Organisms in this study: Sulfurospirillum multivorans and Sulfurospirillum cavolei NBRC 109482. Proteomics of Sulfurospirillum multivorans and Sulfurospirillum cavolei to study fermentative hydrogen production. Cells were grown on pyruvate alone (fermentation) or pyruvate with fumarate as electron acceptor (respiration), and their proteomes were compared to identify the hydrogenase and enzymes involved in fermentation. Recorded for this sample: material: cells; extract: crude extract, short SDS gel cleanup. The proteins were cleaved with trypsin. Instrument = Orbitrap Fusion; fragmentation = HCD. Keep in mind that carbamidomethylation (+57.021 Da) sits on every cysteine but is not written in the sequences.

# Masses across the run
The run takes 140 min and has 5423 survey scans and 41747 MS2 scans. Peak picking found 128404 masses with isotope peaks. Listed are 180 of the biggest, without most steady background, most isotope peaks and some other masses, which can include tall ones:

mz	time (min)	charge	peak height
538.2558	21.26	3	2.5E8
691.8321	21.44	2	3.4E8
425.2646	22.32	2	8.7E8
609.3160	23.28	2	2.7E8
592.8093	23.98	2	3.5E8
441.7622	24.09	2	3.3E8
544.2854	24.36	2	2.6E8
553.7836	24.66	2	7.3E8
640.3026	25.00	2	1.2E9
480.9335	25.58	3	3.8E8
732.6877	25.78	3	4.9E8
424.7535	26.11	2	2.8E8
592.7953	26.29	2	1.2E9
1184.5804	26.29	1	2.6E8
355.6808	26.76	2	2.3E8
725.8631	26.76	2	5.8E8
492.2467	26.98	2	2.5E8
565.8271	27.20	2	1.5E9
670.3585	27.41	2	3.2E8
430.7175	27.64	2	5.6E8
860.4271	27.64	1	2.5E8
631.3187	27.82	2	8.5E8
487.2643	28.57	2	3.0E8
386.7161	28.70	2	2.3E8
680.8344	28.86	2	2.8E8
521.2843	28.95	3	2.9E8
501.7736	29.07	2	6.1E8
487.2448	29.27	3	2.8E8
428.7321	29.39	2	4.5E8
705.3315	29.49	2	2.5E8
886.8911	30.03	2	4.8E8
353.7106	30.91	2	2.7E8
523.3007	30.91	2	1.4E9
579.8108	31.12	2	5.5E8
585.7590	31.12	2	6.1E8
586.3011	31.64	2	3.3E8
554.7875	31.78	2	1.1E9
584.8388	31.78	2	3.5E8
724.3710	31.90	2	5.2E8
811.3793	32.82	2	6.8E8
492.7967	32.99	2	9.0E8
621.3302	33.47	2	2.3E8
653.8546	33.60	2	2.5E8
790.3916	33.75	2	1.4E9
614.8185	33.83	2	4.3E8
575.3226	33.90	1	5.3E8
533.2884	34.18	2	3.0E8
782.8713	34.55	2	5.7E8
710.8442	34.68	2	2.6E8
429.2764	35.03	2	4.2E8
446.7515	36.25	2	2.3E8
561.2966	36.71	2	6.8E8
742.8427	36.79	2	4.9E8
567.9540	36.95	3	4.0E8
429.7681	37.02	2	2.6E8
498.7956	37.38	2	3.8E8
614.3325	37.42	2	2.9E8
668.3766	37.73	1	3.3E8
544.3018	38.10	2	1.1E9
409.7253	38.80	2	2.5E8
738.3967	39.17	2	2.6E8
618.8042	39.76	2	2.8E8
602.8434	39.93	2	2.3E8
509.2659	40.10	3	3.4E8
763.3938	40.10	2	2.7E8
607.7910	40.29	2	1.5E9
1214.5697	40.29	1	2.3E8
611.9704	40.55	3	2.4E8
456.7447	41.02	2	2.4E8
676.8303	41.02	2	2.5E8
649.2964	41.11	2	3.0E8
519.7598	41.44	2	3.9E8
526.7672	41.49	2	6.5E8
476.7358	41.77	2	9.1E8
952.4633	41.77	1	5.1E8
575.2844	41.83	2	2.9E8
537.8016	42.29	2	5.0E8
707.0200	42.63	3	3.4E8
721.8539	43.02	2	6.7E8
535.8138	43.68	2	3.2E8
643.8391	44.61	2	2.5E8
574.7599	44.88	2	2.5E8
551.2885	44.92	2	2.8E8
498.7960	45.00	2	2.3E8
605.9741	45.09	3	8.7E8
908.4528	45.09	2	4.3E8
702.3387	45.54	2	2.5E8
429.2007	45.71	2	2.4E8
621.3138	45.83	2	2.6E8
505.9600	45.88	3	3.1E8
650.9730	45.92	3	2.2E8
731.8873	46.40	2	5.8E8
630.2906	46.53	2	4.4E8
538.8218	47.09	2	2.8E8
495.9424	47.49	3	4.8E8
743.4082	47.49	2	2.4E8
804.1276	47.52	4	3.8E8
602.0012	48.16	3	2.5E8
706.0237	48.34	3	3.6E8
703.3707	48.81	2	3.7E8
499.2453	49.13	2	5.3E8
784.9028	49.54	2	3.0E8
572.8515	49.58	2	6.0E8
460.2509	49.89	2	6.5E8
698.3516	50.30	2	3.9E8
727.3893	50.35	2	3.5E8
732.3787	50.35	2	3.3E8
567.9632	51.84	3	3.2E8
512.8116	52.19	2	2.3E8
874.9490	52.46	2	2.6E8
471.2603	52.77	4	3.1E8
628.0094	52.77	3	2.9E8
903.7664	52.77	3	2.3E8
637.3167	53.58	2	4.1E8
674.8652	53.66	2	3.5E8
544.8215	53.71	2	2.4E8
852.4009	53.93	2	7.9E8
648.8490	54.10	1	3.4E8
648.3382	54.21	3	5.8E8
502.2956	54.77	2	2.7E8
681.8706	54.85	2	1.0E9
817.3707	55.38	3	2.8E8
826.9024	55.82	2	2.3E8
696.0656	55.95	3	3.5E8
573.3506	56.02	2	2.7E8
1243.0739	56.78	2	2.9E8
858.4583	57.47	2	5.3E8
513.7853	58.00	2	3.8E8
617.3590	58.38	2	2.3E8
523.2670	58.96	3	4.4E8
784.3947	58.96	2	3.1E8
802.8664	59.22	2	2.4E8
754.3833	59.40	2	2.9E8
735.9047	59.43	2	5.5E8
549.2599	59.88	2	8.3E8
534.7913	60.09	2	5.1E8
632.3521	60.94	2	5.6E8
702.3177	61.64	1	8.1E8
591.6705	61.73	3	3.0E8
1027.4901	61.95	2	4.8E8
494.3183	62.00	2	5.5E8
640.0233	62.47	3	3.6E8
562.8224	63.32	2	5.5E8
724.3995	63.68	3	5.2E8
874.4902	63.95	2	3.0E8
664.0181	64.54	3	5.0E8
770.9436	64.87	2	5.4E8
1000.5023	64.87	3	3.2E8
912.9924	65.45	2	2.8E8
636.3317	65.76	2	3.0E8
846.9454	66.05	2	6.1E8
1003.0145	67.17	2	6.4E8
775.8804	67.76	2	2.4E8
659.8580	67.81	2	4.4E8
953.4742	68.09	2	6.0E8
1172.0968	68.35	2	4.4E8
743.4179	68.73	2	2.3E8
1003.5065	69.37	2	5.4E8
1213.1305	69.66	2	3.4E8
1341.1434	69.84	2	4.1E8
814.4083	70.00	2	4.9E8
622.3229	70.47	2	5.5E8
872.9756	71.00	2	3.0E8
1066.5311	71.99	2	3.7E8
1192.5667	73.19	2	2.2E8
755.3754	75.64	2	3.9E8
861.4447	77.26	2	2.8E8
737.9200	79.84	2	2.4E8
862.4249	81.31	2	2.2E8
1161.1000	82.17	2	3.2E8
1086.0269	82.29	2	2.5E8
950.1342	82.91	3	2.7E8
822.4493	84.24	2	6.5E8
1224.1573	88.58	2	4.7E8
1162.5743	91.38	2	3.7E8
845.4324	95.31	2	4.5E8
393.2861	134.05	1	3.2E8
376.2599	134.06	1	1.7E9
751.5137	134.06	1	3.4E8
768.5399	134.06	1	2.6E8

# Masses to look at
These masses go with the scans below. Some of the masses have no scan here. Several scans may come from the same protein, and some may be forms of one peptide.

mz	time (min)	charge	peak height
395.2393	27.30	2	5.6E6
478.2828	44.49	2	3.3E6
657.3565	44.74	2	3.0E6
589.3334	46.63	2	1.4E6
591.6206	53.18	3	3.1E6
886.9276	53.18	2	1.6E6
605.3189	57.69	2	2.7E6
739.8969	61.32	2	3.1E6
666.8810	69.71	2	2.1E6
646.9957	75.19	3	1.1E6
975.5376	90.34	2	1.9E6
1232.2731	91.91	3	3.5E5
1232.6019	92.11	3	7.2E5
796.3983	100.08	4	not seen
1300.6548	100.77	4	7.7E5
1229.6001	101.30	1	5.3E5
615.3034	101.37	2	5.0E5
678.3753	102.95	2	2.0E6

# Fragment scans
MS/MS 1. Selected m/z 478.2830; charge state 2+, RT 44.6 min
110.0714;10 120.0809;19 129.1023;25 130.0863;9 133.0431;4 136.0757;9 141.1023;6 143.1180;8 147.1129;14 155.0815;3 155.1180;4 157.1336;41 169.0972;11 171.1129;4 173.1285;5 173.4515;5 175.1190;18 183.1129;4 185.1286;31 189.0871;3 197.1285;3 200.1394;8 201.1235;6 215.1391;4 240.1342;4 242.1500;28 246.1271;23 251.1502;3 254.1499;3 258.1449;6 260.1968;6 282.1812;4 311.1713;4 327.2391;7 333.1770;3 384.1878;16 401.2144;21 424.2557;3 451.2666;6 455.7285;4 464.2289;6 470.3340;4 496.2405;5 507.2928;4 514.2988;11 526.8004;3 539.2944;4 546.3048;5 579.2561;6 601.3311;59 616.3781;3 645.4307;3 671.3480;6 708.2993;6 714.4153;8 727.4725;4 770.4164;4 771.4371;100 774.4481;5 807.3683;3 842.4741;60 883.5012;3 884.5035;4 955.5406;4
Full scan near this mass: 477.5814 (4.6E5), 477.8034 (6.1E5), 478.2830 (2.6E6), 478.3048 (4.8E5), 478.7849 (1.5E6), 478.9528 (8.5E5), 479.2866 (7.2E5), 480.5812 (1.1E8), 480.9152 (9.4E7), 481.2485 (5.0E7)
Matched peaks:
internal GL-CO: 143.1180
a(2): 157.1336
internal GL: 171.1129
internal LS-CO: 173.1285
y(1): 175.1190
internal LS-H2O: 183.1129
b(2): 185.1286
internal LS: 201.1235
internal GLS-H2O: 240.1342
b(3): 242.1500
internal GLS: 258.1449
y(3)-NH3: 384.1878
y(3): 401.2144
b(5)-H2O: 424.2557
y(4): 514.2988
y(5): 601.3311
y(6): 714.4153
y(7): 771.4371
y(8): 842.4741
Matches:
* IAGLSLPER (confidence 99%)

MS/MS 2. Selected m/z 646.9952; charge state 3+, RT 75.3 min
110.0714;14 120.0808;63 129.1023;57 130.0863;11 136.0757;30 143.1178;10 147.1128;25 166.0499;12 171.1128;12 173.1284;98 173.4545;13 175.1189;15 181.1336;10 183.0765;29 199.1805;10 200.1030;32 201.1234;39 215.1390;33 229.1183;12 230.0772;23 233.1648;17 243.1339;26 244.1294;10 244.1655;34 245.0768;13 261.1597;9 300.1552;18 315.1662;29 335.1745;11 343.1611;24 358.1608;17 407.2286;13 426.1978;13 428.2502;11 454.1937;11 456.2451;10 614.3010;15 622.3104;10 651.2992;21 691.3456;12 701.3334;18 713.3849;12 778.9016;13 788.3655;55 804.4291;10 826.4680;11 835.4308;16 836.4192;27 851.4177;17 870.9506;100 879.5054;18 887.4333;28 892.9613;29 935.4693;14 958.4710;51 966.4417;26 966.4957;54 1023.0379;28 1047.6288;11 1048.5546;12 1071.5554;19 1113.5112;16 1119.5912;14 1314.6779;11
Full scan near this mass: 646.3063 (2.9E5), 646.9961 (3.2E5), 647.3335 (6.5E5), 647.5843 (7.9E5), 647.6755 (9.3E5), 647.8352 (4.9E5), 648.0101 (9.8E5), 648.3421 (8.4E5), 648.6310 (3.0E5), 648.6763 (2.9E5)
Matched peaks:
immonium F: 120.0808
y(1)-H2O: 129.1023
y(1)-NH3: 130.0863
immonium Y: 136.0757
y(1): 147.1128
a(2): 215.1390
b(2): 243.1339
y(2): 244.1655
b(3): 358.1608
y(3): 407.2286
y(5): 651.2992
b(6): 713.3849
b(7): 826.4680
y(7): 851.4177
y(8): 966.4417
y(9): 1113.5112
Matches:
* IEDLKNIFDSIEDYPK (confidence 99%)

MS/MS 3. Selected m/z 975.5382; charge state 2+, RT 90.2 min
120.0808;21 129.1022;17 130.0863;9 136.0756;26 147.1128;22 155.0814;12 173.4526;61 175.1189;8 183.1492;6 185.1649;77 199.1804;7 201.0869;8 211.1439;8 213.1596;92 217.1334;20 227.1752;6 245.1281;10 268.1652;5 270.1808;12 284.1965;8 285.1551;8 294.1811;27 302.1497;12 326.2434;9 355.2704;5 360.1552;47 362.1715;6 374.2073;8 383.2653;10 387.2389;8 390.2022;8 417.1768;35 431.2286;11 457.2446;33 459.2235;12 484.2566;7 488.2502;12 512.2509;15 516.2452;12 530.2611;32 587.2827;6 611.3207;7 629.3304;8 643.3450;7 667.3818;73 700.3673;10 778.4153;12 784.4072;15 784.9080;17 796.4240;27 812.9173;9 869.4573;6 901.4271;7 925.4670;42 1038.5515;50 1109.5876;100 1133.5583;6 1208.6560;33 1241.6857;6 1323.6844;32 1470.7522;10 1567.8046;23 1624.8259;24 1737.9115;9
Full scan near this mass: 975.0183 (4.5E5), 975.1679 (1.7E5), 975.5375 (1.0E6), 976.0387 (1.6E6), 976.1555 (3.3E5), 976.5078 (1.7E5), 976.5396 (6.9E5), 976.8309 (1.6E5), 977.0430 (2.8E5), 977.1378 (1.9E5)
Matched peaks:
immonium F: 120.0808
y(1)-H2O: 129.1022
y(1)-NH3: 130.0863
immonium Y: 136.0756
y(1): 147.1128
internal GP: 155.0814
internal PI-CO: 183.1492
a(2): 185.1649
internal IL-CO: 199.1804
internal PI: 211.1439
b(2): 213.1596
internal PF-CO: 217.1334
internal IL: 227.1752
internal PF: 245.1281
internal LGP: 268.1652
internal ILG: 284.1965
y(2): 294.1811
internal GPF: 302.1497
b(3): 326.2434
a(4): 355.2704
internal PFD: 360.1552
internal FDV: 362.1715
internal PIY: 374.2073
b(4): 383.2653
internal GPFD: 417.1768
y(3): 457.2446
internal PFDV: 459.2235
internal PFDVA: 530.2611
internal PFDVAL: 643.3450
y(5): 667.3818
y(6)-H2O: 778.4153
y(13)²⁺: 784.4072
y(13)²⁺ M+1: 784.9080
y(6): 796.4240
y(14)²⁺: 812.9173
y(15)²⁺: 869.4573
y(7): 925.4670
y(8): 1038.5515
y(9): 1109.5876
y(10): 1208.6560
y(11): 1323.6844
y(12): 1470.7522
y(13): 1567.8046
y(14): 1624.8259
y(15): 1737.9115
Matches:
* VILGPFDVALEEPIYFK (confidence 99%)

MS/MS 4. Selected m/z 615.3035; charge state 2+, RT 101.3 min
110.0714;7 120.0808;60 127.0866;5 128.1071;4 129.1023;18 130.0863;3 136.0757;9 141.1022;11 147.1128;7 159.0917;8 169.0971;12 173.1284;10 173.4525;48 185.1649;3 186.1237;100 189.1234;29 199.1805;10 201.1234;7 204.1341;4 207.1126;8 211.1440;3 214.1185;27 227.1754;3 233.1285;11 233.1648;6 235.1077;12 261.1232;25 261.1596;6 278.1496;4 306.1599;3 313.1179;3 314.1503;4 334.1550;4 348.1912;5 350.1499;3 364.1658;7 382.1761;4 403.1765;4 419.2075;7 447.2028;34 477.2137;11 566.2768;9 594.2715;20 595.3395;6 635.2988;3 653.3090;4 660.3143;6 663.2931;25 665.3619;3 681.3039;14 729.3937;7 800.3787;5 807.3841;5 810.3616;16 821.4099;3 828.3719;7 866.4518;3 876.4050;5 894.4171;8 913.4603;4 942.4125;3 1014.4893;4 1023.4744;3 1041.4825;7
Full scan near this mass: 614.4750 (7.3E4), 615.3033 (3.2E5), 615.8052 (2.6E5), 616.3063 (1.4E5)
Matched peaks:
immonium F: 120.0808
immonium Y: 136.0757
immonium W: 159.0917
a(2): 186.1237
y(2): 189.1234
b(2): 214.1185
internal SFL: 348.1912
internal FSF-H2O: 364.1658
internal FSF: 382.1761
internal PYW: 447.2028
internal PYWF: 594.2715
b(5): 660.3143
internal PYWFS: 681.3039
b(6): 807.3841
internal PYWFSF: 828.3719
b(7)-H2O: 876.4050
b(7): 894.4171
b(8)-H2O: 1023.4744
b(8): 1041.4825
Matches:
* NVPYWFSFLG (confidence 99%)

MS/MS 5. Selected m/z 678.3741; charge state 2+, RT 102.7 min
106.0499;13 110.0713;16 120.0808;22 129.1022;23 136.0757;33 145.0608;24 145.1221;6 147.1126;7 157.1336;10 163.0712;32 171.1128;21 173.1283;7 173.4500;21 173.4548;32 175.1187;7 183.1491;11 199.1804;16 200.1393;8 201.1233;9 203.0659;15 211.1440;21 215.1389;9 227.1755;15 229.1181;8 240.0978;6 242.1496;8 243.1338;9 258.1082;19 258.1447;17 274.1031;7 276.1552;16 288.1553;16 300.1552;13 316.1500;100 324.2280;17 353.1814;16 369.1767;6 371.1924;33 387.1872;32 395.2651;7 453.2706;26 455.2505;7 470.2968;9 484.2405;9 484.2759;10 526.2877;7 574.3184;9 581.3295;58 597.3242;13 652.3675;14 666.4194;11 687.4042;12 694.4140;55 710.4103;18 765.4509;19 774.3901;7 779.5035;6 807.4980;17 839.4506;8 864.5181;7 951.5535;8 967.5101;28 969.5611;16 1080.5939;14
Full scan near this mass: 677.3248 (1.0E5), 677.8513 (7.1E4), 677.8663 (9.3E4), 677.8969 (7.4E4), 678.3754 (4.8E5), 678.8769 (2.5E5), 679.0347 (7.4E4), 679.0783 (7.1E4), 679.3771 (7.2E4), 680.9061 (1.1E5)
Matched peaks:
y(1): 106.0499
y(2)-H2O: 145.0608
y(2): 163.0712
b(2): 203.0659
y(3)-H2O: 258.1447
y(3): 276.1552
a(3): 288.1553
internal DIA: 300.1552
b(3): 316.1500
internal PLL: 324.2280
internal LEQ-H2O: 353.1814
b(4)-H2O: 369.1767
internal LEQ: 371.1924
b(4): 387.1872
internal IAPL: 395.2651
internal PLLE: 453.2706
b(5): 484.2405
internal LLEQ: 484.2759
internal PLLEQ: 581.3295
b(6): 597.3242
internal PLLEQI: 694.4140
b(7): 710.4103
b(8): 839.4506
y(9)-H2O: 951.5535
b(9): 967.5101
y(9): 969.5611
b(10): 1080.5939
Matches:
* SDIAPLLEQILGS (confidence 99%)

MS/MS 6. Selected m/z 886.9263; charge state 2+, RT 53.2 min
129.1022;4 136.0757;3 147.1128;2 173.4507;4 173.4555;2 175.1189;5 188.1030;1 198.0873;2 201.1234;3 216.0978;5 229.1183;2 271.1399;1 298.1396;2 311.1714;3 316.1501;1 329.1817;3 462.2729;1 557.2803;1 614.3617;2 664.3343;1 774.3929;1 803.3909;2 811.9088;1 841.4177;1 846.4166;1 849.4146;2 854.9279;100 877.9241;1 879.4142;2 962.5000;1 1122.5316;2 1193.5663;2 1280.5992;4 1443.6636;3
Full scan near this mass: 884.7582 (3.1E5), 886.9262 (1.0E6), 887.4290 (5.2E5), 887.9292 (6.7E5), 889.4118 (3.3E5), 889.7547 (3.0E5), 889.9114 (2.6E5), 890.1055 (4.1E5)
Matched peaks:
y(1)-H2O: 129.1022
immonium Y: 136.0757
y(1): 147.1128
a(2): 188.1030
b(2)-H2O: 198.0873
b(2): 216.0978
b(3)-H2O: 311.1714
b(3): 329.1817
y(4): 462.2729
y(6): 664.3343
y(8): 849.4146
y(9): 962.5000
y(10): 1122.5316
y(11): 1193.5663
y(12): 1280.5992
y(13): 1443.6636
Matches:
* NTIYSACLNASDAMIK with an M+1 precursor (confidence 99%)

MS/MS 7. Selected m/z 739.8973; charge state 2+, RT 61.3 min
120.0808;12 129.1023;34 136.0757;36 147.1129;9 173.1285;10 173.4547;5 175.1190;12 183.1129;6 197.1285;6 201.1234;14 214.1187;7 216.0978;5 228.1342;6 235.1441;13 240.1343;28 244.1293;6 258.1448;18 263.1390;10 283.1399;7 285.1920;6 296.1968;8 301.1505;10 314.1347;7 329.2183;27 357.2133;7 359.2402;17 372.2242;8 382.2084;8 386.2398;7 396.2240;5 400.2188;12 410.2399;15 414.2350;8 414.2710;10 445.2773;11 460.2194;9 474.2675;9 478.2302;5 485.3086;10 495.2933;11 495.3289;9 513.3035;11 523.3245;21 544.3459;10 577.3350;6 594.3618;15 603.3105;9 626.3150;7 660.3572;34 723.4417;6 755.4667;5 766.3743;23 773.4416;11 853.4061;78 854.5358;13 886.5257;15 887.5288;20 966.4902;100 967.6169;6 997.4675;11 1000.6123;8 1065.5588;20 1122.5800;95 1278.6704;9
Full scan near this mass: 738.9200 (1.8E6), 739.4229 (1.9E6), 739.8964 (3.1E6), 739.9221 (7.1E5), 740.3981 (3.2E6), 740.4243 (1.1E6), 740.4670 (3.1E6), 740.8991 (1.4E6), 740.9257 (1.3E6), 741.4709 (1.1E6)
Matched peaks:
immonium Y: 136.0757
a(2): 173.1285
y(1): 175.1190
b(2)-H2O: 183.1129
b(2): 201.1234
internal GVG: 214.1187
b(3)-H2O: 240.1343
internal SGV: 244.1293
b(3): 258.1448
internal SGVG: 301.1505
a(4): 329.2183
b(4): 357.2133
y(3): 359.2402
a(5): 386.2398
b(5)-H2O: 396.2240
b(5): 414.2350
y(4): 474.2675
a(6): 485.3086
b(6)-H2O: 495.2933
b(6): 513.3035
y(5): 603.3105
y(6): 766.3743
y(7): 853.4061
y(8): 966.4902
y(9): 1065.5588
y(10): 1122.5800
y(12): 1278.6704
Matches:
* LSGVGVLSYEDALR (confidence 99%)
Looks chimeric with: VYNTILIPTDLSK (2+), giving y(1) 147.1129, b(2) 263.1390, b(4) 478.2302, y(6) 660.3572, y(7) 773.4416, y(8) 886.5257

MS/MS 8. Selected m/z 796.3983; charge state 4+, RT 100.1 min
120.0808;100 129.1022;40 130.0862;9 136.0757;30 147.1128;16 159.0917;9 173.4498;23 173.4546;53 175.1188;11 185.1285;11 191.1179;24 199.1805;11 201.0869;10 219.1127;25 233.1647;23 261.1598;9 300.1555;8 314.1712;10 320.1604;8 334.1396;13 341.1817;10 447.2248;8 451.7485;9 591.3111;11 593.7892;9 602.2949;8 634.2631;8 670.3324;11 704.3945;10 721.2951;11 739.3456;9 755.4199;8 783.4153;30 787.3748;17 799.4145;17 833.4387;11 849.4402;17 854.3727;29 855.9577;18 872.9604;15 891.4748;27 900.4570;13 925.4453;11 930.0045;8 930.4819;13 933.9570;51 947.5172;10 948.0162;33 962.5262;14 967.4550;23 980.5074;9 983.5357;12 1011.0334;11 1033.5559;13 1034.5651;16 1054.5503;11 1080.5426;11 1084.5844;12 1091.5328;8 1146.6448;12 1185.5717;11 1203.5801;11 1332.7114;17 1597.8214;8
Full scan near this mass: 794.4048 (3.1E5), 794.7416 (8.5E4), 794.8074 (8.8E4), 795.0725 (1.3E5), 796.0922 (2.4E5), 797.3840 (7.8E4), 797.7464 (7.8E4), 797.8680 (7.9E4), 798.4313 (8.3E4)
Matched peaks:
immonium F: 120.0808
y(1)-H2O: 129.1022
y(1)-NH3: 130.0862
y(1): 147.1128
internal FAD: 334.1396
internal PDK: 341.1817
internal IFAD: 447.2248
b(12)²⁺: 602.2949
b(7): 670.3324
y(6): 739.3456
a(8): 755.4199
b(8): 783.4153
y(7): 854.3727
y(16)-NH3²⁺: 925.4453
b(9): 930.4819
y(16)²⁺: 933.9570
y(8): 967.4550
y(9): 1080.5426
y(19)²⁺: 1091.5328
b(12)-H2O: 1185.5717
b(12): 1203.5801
Matches:
* SFHGLAGIFADSLPDKFGNQLIDQFMADK (confidence 90%)

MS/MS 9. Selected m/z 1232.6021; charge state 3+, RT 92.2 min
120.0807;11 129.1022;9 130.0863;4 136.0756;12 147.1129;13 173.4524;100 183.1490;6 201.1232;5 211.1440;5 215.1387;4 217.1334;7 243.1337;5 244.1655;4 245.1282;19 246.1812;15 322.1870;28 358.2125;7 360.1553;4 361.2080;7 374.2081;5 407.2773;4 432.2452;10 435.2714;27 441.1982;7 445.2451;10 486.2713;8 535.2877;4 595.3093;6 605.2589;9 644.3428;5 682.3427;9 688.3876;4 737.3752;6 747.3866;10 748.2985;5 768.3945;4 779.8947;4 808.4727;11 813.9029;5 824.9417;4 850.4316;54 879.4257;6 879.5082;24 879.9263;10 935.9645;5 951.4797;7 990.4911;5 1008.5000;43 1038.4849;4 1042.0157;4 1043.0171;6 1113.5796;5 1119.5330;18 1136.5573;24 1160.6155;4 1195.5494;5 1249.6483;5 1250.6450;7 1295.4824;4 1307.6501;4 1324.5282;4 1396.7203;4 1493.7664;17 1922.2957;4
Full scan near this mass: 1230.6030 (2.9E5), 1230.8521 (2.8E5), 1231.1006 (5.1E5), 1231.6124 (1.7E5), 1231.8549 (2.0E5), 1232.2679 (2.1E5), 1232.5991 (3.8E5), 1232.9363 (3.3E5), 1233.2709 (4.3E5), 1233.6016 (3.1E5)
Matched peaks:
immonium F: 120.0807
y(1)-H2O: 129.1022
y(1)-NH3: 130.0863
immonium Y: 136.0756
y(1): 147.1129
internal IP-CO: 183.1490
internal IP: 211.1440
internal LE-CO: 215.1387
internal PF-CO: 217.1334
internal LE: 243.1337
internal PF: 245.1282
y(2): 246.1812
b(3): 322.1870
internal PFI: 358.2125
internal DPF: 360.1553
y(3): 361.2080
internal PLY: 374.2081
a(4): 407.2773
y(4): 432.2452
b(4): 435.2714
internal PIDD: 441.1982
internal PLYA: 445.2451
internal PFIQ: 486.2713
y(5): 595.3093
internal PASYAD: 605.2589
internal PFIQGT: 644.3428
y(6): 682.3427
y(14)²⁺: 747.3866
internal PIDDCF: 748.2985
b(7): 808.4727
b(14)²⁺: 813.9029
y(8): 850.4316
b(15)²⁺: 879.4257
b(8): 879.5082
b(15)²⁺ M+1: 879.9263
b(16)²⁺: 935.9645
y(9): 951.4797
y(10)-H2O: 990.4911
y(10): 1008.5000
y(11)-NH3: 1119.5330
y(11): 1136.5573
y(12): 1249.6483
y(12) M+1: 1250.6450
y(13): 1396.7203
y(14): 1493.7664
Matches:
* ALHIPLYAPIDDCFMLESDPFIQGTPASYADVK with an M+1 precursor (confidence 99%)

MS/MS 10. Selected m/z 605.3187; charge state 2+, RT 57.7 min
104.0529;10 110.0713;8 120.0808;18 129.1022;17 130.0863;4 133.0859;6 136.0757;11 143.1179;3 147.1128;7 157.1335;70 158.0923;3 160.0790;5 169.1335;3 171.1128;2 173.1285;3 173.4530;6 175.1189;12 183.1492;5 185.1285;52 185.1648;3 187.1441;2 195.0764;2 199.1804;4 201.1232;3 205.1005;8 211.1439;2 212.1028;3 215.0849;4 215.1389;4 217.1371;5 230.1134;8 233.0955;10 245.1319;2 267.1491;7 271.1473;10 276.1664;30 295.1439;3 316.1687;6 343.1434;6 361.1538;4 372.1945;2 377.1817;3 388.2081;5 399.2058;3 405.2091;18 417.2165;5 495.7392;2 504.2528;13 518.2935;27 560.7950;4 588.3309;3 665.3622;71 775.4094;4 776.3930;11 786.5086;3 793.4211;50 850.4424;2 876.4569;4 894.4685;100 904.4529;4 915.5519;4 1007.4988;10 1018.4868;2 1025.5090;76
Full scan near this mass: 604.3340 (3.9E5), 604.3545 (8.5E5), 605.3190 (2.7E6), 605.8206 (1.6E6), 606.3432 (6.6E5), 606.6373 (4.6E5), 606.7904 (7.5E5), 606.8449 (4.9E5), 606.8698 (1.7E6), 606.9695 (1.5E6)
Matched peaks:
immonium M: 104.0529
immonium F: 120.0808
a(2): 157.1335
y(1)-NH3: 158.0923
y(1): 175.1189
b(2): 185.1285
internal MT-CO: 205.1005
internal TQ-H2O: 212.1028
internal MT-H2O: 215.0849
internal LM-CO: 217.1371
internal TQ: 230.1134
internal MT: 233.0955
internal LM: 245.1319
y(2): 276.1664
b(3): 316.1687
internal MTQ-H2O: 343.1434
internal MTQ: 361.1538
internal TQF: 377.1817
y(6)-H2O²⁺: 388.2081
b(4)-H2O: 399.2058
y(3): 405.2091
b(4): 417.2165
y(8)-H2O²⁺: 504.2528
y(4): 518.2935
y(9)-H2O²⁺: 560.7950
y(5): 665.3622
y(6)-H2O: 775.4094
y(6)-NH3: 776.3930
y(6): 793.4211
y(7)-H2O: 876.4569
y(7): 894.4685
y(8)-H2O: 1007.4988
b(9)-NH3: 1018.4868
y(8): 1025.5090
Matches:
* ALMTQFLETR (confidence 99%)

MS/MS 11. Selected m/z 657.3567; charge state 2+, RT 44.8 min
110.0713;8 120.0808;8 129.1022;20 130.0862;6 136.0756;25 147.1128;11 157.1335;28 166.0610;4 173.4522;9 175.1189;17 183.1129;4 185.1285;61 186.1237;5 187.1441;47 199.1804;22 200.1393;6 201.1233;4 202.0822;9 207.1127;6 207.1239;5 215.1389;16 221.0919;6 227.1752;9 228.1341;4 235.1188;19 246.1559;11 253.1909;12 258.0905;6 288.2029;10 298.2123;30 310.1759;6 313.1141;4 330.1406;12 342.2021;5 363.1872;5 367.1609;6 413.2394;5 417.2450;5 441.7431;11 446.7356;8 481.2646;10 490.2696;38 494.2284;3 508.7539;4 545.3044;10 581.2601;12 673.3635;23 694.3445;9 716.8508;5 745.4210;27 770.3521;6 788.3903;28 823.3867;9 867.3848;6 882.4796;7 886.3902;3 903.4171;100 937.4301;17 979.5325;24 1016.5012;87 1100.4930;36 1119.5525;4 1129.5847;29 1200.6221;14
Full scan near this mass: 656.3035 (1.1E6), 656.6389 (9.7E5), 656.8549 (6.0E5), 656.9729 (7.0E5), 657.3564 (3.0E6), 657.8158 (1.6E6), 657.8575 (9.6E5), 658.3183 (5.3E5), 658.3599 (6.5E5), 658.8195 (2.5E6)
Matched peaks:
a(2): 157.1335
y(1): 175.1189
b(2): 185.1285
internal II-CO: 199.1804
internal II: 227.1752
y(2): 288.2029
b(3): 298.2123
internal IID: 342.2021
internal AIID: 413.2394
y(3): 417.2450
y(8)²⁺: 508.7539
y(4): 545.3044
y(5): 673.3635
y(6): 788.3903
y(7)-NH3: 886.3902
y(7): 903.4171
y(8): 1016.5012
y(9): 1129.5847
y(10): 1200.6221
Matches:
* IAIIDDQQEIR (confidence 99%)
Looks chimeric with: TLYNELSMSEK (2+), giving y(1) 147.1128, b(2) 215.1389, y(3) 363.1872, y(4) 494.2284, y(5) 581.2601, y(6) 694.3445, y(7) 823.3867, y(8) 937.4301, y(9) 1100.4930

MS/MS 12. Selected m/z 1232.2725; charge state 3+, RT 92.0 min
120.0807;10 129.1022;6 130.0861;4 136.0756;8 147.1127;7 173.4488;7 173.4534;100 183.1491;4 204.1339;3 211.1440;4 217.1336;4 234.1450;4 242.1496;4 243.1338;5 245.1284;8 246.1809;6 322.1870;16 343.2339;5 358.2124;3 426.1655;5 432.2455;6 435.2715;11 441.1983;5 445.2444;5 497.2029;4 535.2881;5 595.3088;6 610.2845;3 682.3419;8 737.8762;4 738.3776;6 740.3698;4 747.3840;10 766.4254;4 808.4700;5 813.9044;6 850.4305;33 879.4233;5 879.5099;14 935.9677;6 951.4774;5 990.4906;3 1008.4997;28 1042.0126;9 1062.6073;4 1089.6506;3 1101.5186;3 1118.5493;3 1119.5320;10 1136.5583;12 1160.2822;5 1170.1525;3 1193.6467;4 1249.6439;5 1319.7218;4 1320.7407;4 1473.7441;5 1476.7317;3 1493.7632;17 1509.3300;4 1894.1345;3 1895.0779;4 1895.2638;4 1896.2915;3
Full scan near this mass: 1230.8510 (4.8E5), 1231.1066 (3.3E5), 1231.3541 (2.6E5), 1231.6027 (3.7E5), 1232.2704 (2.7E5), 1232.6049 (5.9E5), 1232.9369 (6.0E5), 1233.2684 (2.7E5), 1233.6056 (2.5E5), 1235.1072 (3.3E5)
Matched peaks:
immonium F: 120.0807
y(1)-H2O: 129.1022
y(1)-NH3: 130.0861
immonium Y: 136.0756
y(1): 147.1127
internal IP-CO: 183.1491
internal IP: 211.1440
internal PF-CO: 217.1336
internal IQ: 242.1496
internal LE: 243.1338
internal PF: 245.1284
y(2): 246.1809
b(3): 322.1870
internal PFI: 358.2124
y(4): 432.2455
b(4): 435.2715
internal PIDD: 441.1983
internal PLYA: 445.2444
y(5): 595.3088
y(6): 682.3419
y(14)-H2O²⁺: 738.3776
b(13)²⁺: 740.3698
y(14)²⁺: 747.3840
b(7): 808.4700
b(14)²⁺: 813.9044
y(8): 850.4305
b(15)²⁺: 879.4233
b(8): 879.5099
b(16)²⁺: 935.9677
y(9): 951.4774
y(10)-H2O: 990.4906
y(10): 1008.4997
b(10): 1089.6506
b(19)²⁺: 1101.5186
y(11)-H2O: 1118.5493
y(11)-NH3: 1119.5320
y(11): 1136.5583
y(12): 1249.6439
y(14)-NH3: 1476.7317
y(14): 1493.7632
Matches:
* ALHIPLYAPIDDCFMLESDPFIQGTPASYADVK (confidence 99%)

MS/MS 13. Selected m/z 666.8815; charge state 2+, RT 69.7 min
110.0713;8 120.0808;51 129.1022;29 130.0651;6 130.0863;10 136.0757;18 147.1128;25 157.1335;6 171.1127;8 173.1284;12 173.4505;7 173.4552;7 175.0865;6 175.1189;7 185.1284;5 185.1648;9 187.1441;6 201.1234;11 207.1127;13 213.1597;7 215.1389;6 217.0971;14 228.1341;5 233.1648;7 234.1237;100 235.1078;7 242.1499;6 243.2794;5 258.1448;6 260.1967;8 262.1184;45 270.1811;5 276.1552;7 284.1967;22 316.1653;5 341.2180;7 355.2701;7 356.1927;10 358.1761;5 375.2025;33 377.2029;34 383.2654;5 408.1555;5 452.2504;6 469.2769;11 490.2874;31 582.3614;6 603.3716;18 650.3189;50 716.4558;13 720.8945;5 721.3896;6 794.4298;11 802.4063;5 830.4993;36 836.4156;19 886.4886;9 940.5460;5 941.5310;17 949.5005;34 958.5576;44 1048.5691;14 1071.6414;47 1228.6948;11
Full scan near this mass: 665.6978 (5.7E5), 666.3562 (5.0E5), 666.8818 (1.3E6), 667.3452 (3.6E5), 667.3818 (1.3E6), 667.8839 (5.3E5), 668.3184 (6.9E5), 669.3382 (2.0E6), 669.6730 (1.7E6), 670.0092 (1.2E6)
Matched peaks:
immonium F: 120.0808
y(1)-H2O: 129.1022
y(1)-NH3: 130.0863
y(1): 147.1128
internal IT-CO: 187.1441
internal IT: 215.1389
internal NL: 228.1341
a(2): 234.1237
internal LQ: 242.1499
y(2)-H2O: 258.1448
b(2): 262.1184
y(2): 276.1552
internal NLI: 341.2180
internal LQN: 356.1927
b(3)-NH3: 358.1761
b(3): 375.2025
y(3): 377.2029
internal LQNL: 469.2769
y(4): 490.2874
y(5): 603.3716
y(6): 716.4558
y(7): 830.4993
y(8)-H2O: 940.5460
y(8)-NH3: 941.5310
y(8): 958.5576
y(9): 1071.6414
Matches:
* NFLQNLIITEK (confidence 99%)

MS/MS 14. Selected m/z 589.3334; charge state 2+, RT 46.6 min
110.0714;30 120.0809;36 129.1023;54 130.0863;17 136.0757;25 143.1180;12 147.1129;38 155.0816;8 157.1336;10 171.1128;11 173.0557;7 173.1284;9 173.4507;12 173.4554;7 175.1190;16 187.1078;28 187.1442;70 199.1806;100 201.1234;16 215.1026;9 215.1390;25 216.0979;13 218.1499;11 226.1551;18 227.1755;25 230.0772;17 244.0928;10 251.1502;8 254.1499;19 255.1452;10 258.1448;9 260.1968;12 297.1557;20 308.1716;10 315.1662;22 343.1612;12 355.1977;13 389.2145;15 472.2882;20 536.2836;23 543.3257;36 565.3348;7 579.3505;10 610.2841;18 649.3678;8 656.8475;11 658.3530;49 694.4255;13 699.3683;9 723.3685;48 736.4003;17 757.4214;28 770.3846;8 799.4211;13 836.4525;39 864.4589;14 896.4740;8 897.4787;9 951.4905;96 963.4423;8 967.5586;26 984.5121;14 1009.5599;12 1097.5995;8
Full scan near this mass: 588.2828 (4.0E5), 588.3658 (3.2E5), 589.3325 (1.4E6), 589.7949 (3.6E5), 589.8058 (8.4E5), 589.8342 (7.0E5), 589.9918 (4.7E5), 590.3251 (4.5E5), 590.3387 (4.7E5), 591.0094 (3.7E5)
Matched peaks:
immonium F: 120.0809
y(1)-H2O: 129.1023
y(1)-NH3: 130.0863
y(1): 147.1129
a(2): 199.1806
internal SGA: 216.0979
b(2): 227.1755
y(2)-NH3: 258.1448
y(3): 389.2145
y(4): 536.2836
y(5): 649.3678
y(6): 736.4003
y(8): 864.4589
y(9): 951.4905
Matches:
* LISGASIFNQK (confidence 99%)
Looks chimeric with: TLETPKEPIVDASLPR (3+), giving y(1) 175.1190, b(2) 215.1390, y(4) 472.2882, y(5) 543.3257, y(6) 658.3530, y(7) 757.4214, b(7) 799.4211, b(8) 896.4740, y(9) 967.5586, b(9) 1009.5599

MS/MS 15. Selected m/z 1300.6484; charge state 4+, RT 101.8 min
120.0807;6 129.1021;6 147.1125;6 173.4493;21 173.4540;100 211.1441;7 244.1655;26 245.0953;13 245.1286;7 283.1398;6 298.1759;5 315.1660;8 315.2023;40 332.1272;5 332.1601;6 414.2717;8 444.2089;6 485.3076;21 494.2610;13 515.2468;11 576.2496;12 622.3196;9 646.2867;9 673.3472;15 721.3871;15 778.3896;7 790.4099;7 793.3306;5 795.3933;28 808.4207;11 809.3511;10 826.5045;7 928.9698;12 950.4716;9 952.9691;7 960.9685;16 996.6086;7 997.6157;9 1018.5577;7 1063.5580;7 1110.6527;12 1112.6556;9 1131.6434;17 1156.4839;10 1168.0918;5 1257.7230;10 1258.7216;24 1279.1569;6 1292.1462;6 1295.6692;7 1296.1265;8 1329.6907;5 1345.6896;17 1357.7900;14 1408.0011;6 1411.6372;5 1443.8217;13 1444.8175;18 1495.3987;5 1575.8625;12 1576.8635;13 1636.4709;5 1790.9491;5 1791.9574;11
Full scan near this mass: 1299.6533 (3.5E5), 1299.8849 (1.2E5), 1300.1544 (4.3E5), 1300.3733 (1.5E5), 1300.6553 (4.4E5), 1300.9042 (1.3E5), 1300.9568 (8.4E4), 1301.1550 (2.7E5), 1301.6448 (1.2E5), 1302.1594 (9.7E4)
Matched peaks: nothing assigned
Matches: none found

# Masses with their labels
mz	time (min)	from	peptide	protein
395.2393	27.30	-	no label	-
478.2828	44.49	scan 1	IAGLSLPER	Soluble, cytoplasmic ECH-like hydrogenase large subunit CooH-like (A0AA86AN80)
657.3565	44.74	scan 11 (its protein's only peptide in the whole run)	IAIIDDQQEIR	DNA-binding transcriptional regulator NtrC (A0AA86ARD7) (rests on one peptide)
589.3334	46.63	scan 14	LISGASIFNQK	waaA
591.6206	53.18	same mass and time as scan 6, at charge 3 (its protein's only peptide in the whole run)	NTIYSACLNASDAMIK with an M+1 precursor	DNA-binding transcriptional regulator NtrC (A0AA86ARD7) (rests on one peptide)
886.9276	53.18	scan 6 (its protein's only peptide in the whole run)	NTIYSACLNASDAMIK with an M+1 precursor	DNA-binding transcriptional regulator NtrC (A0AA86ARD7) (rests on one peptide)
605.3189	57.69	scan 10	ALMTQFLETR	Soluble, cytoplasmic ECH-like hydrogenase large subunit CooH-like (A0AA86AN80)
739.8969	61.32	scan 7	LSGVGVLSYEDALR	Soluble, cytoplasmic ECH-like hydrogenase large subunit CooH-like (A0AA86AN80)
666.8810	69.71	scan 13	NFLQNLIITEK	Soluble, cytoplasmic ECH-like hydrogenase large subunit CooH-like (A0AA86AN80)
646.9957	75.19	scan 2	IEDLKNIFDSIEDYPK	waaA
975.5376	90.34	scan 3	VILGPFDVALEEPIYFK	Soluble, cytoplasmic ECH-like hydrogenase large subunit CooH-like (A0AA86AN80)
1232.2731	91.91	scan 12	ALHIPLYAPIDDCFMLESDPFIQGTPASYADVK	Hydrolase (A0AA86APE4)
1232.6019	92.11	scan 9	ALHIPLYAPIDDCFMLESDPFIQGTPASYADVK with an M+1 precursor	Hydrolase (A0AA86APE4)
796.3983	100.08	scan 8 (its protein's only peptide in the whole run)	SFHGLAGIFADSLPDKFGNQLIDQFMADK	Kinase (A0AA86E0D3) (rests on one peptide)
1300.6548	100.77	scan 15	no label	-
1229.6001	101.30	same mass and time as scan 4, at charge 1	NVPYWFSFLG	Hydrolase (A0AA86APE4)
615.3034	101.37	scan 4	NVPYWFSFLG	Hydrolase (A0AA86APE4)
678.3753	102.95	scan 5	SDIAPLLEQILGS	waaA

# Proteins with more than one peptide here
- Scans 1, 3, 7, 10 and 13: 5 peptides of Soluble, cytoplasmic ECH-like hydrogenase large subunit CooH-like (SMUL_1307, A0AA86AN80). These scans cover residues 6-22, 54-64, 84-92, 124-133 and 198-211 of its 362 residues.
- Scans 2, 5 and 14: 3 peptides of 3-deoxy-D-manno-octulosonic acid transferase (waaA, A0AA86AMT4). These scans cover residues 325-335, 349-364 and 371-383 of its 383 residues.
- Scans 4, 9 and 12: 2 peptides of Hydrolase (SMUL_1928, A0AA86APE4). These scans cover residues 66-98 and 189-198 of its 198 residues.
- Scans 6 and 11: 2 peptides of DNA-binding transcriptional regulator NtrC (SMUL_3142, A0AA86ARD7). These scans cover residues 3-13 and 360-375 of its 460 residues.